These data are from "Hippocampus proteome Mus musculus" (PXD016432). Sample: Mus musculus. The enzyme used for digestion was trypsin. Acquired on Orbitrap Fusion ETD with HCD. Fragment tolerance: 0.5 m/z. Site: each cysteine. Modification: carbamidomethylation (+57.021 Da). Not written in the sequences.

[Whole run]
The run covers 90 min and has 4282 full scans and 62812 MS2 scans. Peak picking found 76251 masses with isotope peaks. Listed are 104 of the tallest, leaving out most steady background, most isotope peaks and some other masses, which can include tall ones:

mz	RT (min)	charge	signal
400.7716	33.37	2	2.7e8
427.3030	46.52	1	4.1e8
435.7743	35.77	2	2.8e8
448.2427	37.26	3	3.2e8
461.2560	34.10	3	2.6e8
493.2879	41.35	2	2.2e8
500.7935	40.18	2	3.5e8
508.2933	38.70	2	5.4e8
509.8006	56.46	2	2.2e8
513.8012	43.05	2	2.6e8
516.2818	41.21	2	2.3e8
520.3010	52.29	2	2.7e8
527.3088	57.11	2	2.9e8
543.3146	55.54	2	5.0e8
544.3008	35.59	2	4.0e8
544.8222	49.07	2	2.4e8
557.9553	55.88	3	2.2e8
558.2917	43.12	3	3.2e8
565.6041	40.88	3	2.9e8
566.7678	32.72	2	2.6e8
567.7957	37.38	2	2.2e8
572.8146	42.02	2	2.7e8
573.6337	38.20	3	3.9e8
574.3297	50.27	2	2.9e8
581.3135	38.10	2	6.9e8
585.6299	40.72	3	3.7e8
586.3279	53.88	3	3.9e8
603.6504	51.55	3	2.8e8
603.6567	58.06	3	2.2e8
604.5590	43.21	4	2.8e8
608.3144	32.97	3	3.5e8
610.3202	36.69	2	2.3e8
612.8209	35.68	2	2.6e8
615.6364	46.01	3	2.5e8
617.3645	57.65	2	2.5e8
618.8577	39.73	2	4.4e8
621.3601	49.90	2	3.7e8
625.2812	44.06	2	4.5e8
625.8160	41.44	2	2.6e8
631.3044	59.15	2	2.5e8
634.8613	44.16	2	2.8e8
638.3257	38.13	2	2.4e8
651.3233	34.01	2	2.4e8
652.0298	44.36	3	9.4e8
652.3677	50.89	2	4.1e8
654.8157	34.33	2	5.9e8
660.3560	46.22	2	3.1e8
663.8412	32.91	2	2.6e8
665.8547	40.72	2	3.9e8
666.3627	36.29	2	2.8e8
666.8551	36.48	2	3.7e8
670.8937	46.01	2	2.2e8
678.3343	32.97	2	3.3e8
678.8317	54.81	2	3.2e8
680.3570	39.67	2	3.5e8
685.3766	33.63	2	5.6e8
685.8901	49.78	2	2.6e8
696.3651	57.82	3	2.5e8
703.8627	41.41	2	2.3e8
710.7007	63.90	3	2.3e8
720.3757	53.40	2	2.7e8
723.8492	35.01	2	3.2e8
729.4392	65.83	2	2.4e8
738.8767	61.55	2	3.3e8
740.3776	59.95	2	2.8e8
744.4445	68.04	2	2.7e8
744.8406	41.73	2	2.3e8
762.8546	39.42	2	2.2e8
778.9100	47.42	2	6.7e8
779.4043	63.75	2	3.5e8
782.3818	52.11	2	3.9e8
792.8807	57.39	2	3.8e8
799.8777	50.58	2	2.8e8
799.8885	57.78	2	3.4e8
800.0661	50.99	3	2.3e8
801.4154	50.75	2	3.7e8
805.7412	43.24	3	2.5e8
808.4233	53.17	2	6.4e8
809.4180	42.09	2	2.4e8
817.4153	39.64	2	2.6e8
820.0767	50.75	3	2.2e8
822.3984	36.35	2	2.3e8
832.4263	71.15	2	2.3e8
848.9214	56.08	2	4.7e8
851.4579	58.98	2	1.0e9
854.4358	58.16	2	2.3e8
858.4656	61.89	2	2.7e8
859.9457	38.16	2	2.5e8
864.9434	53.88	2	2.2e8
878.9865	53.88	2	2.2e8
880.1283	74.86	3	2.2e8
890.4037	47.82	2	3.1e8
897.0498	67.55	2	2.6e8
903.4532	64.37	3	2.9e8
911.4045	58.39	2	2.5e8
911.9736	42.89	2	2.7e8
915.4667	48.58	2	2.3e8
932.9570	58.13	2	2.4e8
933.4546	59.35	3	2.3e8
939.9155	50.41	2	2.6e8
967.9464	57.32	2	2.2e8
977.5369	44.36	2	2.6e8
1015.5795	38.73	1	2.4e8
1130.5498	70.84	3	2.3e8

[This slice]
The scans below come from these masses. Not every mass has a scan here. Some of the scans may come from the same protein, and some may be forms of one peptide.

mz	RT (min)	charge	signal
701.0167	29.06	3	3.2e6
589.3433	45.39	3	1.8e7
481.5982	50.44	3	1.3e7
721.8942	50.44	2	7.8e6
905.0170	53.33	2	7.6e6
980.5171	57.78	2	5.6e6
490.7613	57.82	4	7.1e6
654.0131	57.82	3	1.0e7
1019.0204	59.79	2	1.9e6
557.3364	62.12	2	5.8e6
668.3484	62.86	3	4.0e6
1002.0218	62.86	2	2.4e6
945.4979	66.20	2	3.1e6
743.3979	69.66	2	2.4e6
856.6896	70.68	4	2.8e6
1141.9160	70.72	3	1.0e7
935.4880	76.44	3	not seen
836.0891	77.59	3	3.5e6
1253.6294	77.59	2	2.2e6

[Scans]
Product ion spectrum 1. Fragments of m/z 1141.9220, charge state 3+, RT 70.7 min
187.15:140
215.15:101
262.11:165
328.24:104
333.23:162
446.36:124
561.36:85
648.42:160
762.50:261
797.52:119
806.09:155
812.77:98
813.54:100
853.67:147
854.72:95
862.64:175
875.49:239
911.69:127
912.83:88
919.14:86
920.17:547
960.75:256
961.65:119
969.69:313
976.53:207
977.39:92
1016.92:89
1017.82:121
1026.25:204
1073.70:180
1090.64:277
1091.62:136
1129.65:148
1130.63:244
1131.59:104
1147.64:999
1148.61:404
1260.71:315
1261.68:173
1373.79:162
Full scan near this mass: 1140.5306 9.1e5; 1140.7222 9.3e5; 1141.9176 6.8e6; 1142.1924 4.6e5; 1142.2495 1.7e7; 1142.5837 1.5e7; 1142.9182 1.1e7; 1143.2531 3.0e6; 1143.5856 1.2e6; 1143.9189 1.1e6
Leading candidate: TIQNNFFDSSKQEAIDVLLLGNTLNSDLADK (prob. 0.90)
Peak assignments:
a2	187.15
b2	215.15
y2	262.11
y3	333.23
y4	446.36
y5	561.36
y6	648.42
y7	762.50
b14²⁺	806.09
b15-H2O²⁺	853.67
b15²⁺	862.64
y8	875.49
b16²⁺	920.17
b17-H2O²⁺	960.75
b17²⁺	969.69
y9	976.53
y9+i	977.39
b18²⁺	1026.25
y10	1090.64
y10+i	1091.62
y11-H2O	1129.65
y11	1147.64
y11+i	1148.61
y12	1260.71
y12+i	1261.68
y13	1373.79

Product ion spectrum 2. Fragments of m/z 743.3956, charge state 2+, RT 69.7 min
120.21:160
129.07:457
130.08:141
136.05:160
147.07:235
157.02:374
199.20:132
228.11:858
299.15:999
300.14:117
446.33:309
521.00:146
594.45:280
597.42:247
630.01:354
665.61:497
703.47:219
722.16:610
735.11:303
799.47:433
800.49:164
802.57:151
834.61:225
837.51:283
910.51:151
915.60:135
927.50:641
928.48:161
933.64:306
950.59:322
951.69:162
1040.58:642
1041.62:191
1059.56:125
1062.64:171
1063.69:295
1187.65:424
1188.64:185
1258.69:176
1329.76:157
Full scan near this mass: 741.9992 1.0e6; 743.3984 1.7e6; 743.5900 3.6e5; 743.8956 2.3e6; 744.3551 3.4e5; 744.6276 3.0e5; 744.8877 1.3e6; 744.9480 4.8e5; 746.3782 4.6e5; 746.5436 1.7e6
Leading candidate: [+43.0058]-IAAFLQSDRFFK (prob. 0.90)
Peak assignments:
immonium F	120.21
a1	129.07
y1	147.07
b1	157.02
b2	228.11
b3	299.15
b4	446.33
y8²⁺	521.00
y9²⁺	594.45
y4	597.42
y10²⁺	630.01
y11²⁺	665.61
y6	799.47
y6+i	800.49
y7-NH3	910.51
y7	927.50
y7+i	928.48
y8	1040.58
y8+i	1041.62
y9	1187.65
y9+i	1188.64
y10	1258.69
y11	1329.76

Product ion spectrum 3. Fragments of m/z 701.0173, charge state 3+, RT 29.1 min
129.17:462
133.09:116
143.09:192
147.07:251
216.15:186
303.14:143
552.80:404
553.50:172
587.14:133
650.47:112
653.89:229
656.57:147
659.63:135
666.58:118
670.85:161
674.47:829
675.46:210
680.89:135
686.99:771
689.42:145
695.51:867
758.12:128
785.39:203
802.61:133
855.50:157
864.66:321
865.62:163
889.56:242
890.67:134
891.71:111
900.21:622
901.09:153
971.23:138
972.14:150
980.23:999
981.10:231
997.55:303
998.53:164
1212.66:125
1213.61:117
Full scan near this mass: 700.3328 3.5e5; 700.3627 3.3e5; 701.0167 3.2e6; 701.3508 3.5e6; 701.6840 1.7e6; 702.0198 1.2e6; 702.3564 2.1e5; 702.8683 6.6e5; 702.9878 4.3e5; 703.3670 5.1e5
Leading candidate: [+43.0058]-VCAGRPTPDSQSKPSETLK (prob. 0.85)
Peak assignments:
y1-H2O	129.17
b1	143.09
y1	147.07
b4²⁺	216.15
b2	303.14
y10²⁺	552.80
b12²⁺	650.47
y18³⁺	653.89
y6	674.47
y6+i	675.46
y14²⁺	758.12
b7	785.39
y7	802.61
y16-H2O²⁺	855.50
y16²⁺	864.66
y8	889.56
y8+i	890.67
y17²⁺	900.21
y18-H2O²⁺	971.23
y18²⁺	980.23
b9	997.55
b9+i	998.53
b11	1212.66
b11+i	1213.61

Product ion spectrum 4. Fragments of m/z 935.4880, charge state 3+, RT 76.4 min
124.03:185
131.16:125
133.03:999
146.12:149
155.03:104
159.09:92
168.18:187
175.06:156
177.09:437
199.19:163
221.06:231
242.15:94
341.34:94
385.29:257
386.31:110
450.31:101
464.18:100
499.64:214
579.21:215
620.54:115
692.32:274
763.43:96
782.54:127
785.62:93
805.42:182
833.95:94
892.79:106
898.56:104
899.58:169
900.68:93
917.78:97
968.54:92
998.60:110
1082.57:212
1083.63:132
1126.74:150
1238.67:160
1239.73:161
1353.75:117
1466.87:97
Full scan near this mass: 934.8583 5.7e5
Leading candidate: [+43.0058]-LGKSEVELVQLVIDGVNYLIDCER (prob. 0.40)
Peak assignments:
y1	175.06
b8²⁺	450.31
y3	464.18
y4	579.21
b11²⁺	620.54
y5	692.32
y6	805.42
b8	899.58
b8+i	900.68
y7	968.54
b9	998.60
y8	1082.57
y8+i	1083.63
b10	1126.74
y10	1238.67
b11	1239.73
y11	1353.75
y12	1466.87

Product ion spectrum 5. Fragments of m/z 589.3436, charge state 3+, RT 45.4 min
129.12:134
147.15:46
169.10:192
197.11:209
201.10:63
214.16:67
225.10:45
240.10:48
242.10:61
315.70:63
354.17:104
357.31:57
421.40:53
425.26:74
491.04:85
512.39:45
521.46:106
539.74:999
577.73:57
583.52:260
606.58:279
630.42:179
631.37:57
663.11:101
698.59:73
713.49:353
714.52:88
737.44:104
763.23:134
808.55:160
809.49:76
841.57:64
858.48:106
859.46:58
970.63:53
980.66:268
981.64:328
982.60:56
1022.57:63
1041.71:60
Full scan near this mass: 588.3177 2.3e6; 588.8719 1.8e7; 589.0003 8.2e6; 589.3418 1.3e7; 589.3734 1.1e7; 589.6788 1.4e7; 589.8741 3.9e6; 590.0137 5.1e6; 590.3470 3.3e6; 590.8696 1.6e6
Leading candidate: QLEALGLAEKPQLVTR (prob. 0.99)
Peak assignments:
a2	214.16
b2-NH3	225.10
b2	242.10
b3-NH3	354.17
y7²⁺	421.40
b4-NH3	425.26
y9-H2O²⁺	512.39
y9²⁺	521.46
y10²⁺	577.73
parent-H2O³⁺	583.52
y11²⁺	606.58
y12²⁺	663.11
y13²⁺	698.59
y6	713.49
y6+i	714.52
y14²⁺	763.23
y7	841.57
y8	970.63
y9	1041.71

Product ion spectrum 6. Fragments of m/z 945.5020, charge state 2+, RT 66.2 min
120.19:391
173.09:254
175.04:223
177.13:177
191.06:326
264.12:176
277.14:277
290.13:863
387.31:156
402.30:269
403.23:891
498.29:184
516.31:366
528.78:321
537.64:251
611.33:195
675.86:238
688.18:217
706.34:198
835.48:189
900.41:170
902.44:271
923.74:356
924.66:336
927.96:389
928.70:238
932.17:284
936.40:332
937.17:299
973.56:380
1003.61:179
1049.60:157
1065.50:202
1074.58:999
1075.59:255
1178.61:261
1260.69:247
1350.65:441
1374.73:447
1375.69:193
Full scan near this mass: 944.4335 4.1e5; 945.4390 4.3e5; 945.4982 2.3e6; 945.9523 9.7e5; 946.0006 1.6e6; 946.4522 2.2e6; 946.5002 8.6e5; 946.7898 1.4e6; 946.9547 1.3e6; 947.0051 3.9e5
Leading candidate: [+43.0058]-FVLINWTGEGVNDVRK (prob. 0.85)
Peak assignments:
immonium F	120.19
b1	191.06
b2	290.13
y3	402.30
b3	403.23
b4-H2O	498.29
b4	516.31
y10-H2O²⁺	528.78
y12²⁺	688.18
b7-NH3	900.41
parent-H2O²⁺	936.40
y9	973.56
y10	1074.58
y10+i	1075.59
y11	1260.69
y12	1374.73
y12+i	1375.69

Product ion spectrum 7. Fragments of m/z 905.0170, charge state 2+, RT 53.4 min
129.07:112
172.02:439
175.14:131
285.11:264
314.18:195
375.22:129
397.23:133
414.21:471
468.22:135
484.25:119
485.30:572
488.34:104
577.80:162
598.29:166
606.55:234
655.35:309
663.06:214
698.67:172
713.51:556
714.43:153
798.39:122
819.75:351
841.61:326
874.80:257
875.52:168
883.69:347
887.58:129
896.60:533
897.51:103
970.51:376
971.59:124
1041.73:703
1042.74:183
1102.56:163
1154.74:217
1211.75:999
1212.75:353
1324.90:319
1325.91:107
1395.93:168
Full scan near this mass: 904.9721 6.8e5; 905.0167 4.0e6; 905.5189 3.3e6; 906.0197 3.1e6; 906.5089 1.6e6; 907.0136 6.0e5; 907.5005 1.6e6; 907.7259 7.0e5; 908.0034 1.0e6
Against scan 5, this peptide measures about 43.01 Da heavier. Recurring here: that scan's y6, y7, y8, y9, y10²⁺, y11²⁺, y12²⁺ and y13²⁺. Shifted by that mass: that scan's b2 to 285.11.
Leading candidate: [+43.0058]-QLEALGLAEKPQLVTR (prob. 0.90)
Peak assignments:
b1	172.02
y1	175.14
b2	285.11
y3	375.22
b3-NH3	397.23
b3	414.21
b4-NH3	468.22
b4	485.30
y4	488.34
y10²⁺	577.80
b5	598.29
y11²⁺	606.55
b6	655.35
y12²⁺	663.06
y13²⁺	698.67
y6	713.51
y6+i	714.43
y15²⁺	819.75
y7	841.61
y8	970.51
y8+i	971.59
y9	1041.73
y9+i	1042.74
y10	1154.74
y11	1211.75
y11+i	1212.75
y12	1324.90
y12+i	1325.91
y13	1395.93

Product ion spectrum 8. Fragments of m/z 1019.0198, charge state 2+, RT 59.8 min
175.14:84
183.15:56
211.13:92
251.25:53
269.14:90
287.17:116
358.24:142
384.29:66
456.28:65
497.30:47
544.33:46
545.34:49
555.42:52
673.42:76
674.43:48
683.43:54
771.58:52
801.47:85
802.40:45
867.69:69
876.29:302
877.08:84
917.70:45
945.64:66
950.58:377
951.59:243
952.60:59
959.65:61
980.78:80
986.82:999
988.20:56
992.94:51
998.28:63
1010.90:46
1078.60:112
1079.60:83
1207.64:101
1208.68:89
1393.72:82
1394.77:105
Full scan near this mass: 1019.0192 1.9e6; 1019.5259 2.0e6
Leading candidate: [+43.0058]-GSVPLFWEQPGLQVGSHR (prob. 0.85)
Peak assignments:
y1	175.14
b3-H2O	269.14
b3	287.17
b4	384.29
y4	456.28
b5	497.30
y5	555.42
y6	683.43
y15²⁺	876.29
y9	950.58
y9+i	951.59
b8	959.65
y10	1078.60
y10+i	1079.60
y11	1207.64
y11+i	1208.68
y12	1393.72

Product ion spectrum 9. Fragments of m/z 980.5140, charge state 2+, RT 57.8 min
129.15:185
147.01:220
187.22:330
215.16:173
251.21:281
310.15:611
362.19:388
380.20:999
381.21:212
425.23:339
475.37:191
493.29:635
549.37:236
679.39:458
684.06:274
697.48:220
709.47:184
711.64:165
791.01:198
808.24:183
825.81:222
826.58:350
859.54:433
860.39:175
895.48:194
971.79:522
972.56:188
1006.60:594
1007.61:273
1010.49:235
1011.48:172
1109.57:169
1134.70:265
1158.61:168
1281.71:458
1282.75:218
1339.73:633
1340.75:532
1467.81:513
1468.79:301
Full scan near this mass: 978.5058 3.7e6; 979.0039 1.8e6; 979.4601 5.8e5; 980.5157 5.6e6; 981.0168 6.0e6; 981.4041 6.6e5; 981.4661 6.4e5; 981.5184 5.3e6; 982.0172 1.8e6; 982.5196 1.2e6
Leading candidate: EIHLWFKPEELIDYK (prob. 0.99)
Peak assignments:
y1-H2O	129.15
y1	147.01
a2	215.16
y2	310.15
b3-H2O	362.19
b3	380.20
b3+i	381.21
y3	425.23
b4-H2O	475.37
b4	493.29
b5	679.39
y12²⁺	791.01
b6	826.58
y13²⁺	859.54
parent-H2O²⁺	971.79
y8	1006.60
y8+i	1007.61
y9	1134.70
y10	1281.71
y10+i	1282.75
y11	1467.81
y11+i	1468.79

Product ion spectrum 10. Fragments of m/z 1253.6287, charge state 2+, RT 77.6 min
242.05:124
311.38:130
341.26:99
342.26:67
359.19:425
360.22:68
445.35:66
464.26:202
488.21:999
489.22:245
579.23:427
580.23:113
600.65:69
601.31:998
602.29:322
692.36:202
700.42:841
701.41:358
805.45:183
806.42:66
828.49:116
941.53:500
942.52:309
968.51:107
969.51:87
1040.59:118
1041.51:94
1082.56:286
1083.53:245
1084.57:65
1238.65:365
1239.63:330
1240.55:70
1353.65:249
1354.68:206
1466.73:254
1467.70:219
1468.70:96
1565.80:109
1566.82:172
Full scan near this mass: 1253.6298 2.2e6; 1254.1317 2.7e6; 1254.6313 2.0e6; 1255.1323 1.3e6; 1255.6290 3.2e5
Leading candidate: [+43.0058]-SEVELVQLVIDGVNYLIDCER (prob. 0.90)
Peak assignments:
b2-H2O	242.05
b3-H2O	341.26
b3	359.19
b3+i	360.22
y3	464.26
b4	488.21
b4+i	489.22
y4	579.23
y4+i	580.23
b5	601.31
b5+i	602.29
y5	692.36
b6	700.42
b6+i	701.41
y6	805.45
y6+i	806.42
b7	828.49
b8	941.53
b8+i	942.52
y7	968.51
b9	1040.59
b9+i	1041.51
y8	1082.56
y8+i	1083.53
y10	1238.65
y10+i	1239.63
y11	1353.65
y11+i	1354.68
y12	1466.73
y12+i	1467.70
y13	1565.80

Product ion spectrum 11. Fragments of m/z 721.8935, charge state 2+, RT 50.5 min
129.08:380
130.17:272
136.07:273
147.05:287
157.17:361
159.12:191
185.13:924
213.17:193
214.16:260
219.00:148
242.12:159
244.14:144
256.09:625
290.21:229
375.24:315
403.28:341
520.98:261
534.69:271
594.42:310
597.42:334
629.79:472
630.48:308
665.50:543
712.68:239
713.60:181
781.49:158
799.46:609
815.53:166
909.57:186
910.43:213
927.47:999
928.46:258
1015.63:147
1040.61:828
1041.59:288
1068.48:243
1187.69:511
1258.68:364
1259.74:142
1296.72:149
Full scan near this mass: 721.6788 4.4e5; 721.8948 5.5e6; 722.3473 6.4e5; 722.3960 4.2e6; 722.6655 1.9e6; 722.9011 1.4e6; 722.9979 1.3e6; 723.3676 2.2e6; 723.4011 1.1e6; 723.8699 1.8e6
Compared with scan 2, this peptide measures about 43.00 Da lighter. The peaks in common include scan 2's y7, y8, y8²⁺, y9, y9²⁺, y10, y10²⁺ and y11²⁺. Moved by the same mass: that scan's b2 to 185.13, b3 to 256.09, b4 to 403.28.
Leading candidate: IAAFLQSDRFFK (prob. 0.99)
Peak assignments:
y1-H2O	129.08
y1	147.05
a2	157.17
b2	185.13
b3	256.09
a4	375.24
b4	403.28
y8²⁺	520.98
y9²⁺	594.42
y4	597.42
y10²⁺	629.79
y11²⁺	665.50
parent-H2O²⁺	712.68
y6-H2O	781.49
y6	799.46
y7-H2O	909.57
y7-NH3	910.43
y7	927.47
y7+i	928.46
y8	1040.61
y8+i	1041.59
y9	1187.69
y10	1258.68
y10+i	1259.74
b11	1296.72

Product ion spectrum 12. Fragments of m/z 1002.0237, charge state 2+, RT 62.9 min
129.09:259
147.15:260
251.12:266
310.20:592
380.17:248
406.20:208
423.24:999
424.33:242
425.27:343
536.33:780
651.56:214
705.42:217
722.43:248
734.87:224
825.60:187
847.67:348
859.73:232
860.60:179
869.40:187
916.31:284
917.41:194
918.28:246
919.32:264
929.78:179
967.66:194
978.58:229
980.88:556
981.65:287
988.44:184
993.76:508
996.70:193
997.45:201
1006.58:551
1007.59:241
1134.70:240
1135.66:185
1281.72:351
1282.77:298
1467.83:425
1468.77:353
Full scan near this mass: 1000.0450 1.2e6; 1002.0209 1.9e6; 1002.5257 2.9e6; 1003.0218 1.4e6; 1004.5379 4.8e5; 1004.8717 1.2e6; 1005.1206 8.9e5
Relative to scan 9, this peptide measures about 43.02 Da heavier. The peaks in common include scan 9's y1, y2, y3, y8, y9, y10, y11 and y13²⁺. Shifted by that mass: scan 9's b3 to 423.24, b4 to 536.33, b5 to 722.43, b6 to 869.40.
Leading candidate: [+43.0058]-EIHLWFKPEELIDYK (prob. 0.85)
Peak assignments:
y1-H2O	129.09
y1	147.15
y2	310.20
b3-NH3	406.20
b3	423.24
b3+i	424.33
y3	425.27
b4	536.33
y5	651.56
b5-NH3	705.42
b5	722.43
b13²⁺	847.67
y13²⁺	859.73
b6	869.40
y14²⁺	916.31
b7	997.45
y8	1006.58
y8+i	1007.59
y9	1134.70
y9+i	1135.66
y10	1281.72
y10+i	1282.77
y11	1467.83
y11+i	1468.77

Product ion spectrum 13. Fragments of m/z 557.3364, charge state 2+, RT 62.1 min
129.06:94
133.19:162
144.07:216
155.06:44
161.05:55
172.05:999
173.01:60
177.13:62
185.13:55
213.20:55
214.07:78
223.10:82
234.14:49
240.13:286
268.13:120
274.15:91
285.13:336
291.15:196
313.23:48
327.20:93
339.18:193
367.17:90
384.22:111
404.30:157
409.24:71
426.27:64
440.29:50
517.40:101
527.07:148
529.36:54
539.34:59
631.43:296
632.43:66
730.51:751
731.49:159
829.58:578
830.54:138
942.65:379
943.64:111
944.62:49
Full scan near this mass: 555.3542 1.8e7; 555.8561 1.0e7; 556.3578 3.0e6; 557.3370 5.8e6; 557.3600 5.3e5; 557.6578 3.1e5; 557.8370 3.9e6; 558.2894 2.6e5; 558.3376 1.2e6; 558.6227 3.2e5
Leading candidate: [+43.0058]-QIVVNLLGSK (prob. 0.85)
Peak assignments:
y1-H2O	129.06
a1	144.07
b1	172.05
y2	234.14
b2-NH3	268.13
y3-NH3	274.15
b2	285.13
y3	291.15
b3-NH3	367.17
b3	384.22
y4	404.30
y5	517.40
y6	631.43
y6+i	632.43
y7	730.51
y7+i	731.49
y8	829.58
y8+i	830.54
y9	942.65
y9+i	943.64

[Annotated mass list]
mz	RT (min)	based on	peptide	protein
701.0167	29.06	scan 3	[+43.0058]-VCAGRPTPDSQSKPSETLK	Synj1
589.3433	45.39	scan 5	QLEALGLAEKPQLVTR	Synj1
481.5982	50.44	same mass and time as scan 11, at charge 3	IAAFLQSDRFFK	Gstm5
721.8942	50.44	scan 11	IAAFLQSDRFFK	Gstm5
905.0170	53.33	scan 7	[+43.0058]-QLEALGLAEKPQLVTR	Synj1
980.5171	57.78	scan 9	EIHLWFKPEELIDYK	Nme1nme2
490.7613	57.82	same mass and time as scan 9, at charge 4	EIHLWFKPEELIDYK	Nme1nme2
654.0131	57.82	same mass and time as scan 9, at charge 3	EIHLWFKPEELIDYK	Nme1nme2
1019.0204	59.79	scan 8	[+43.0058]-GSVPLFWEQPGLQVGSHR	Synj1
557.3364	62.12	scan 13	[+43.0058]-QIVVNLLGSK	Synj1
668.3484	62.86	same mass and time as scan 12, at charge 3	[+43.0058]-EIHLWFKPEELIDYK	Nme1nme2
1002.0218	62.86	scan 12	[+43.0058]-EIHLWFKPEELIDYK	Nme1nme2
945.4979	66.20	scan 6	[+43.0058]-FVLINWTGEGVNDVRK	Dbnl
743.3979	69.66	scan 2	[+43.0058]-IAAFLQSDRFFK	Gstm5
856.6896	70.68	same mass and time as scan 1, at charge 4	TIQNNFFDSSKQEAIDVLLLGNTLNSDLADK	Synj1
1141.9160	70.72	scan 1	TIQNNFFDSSKQEAIDVLLLGNTLNSDLADK	Synj1
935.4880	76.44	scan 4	[+43.0058]-LGKSEVELVQLVIDGVNYLIDCER (only a guess)	Ckmt1, if the peptide is right
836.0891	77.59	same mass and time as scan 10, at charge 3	[+43.0058]-SEVELVQLVIDGVNYLIDCER	Ckmt1
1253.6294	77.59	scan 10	[+43.0058]-SEVELVQLVIDGVNYLIDCER	Ckmt1

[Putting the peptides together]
- Scans 1, 3, 5, 7, 8 and 13: 5 peptides of Synaptojanin-1 (Synj1, Q8CHC4). These scans cover residues 251-268, 296-305, 405-420, 462-492 and 1211-1229 of its 1574 residues.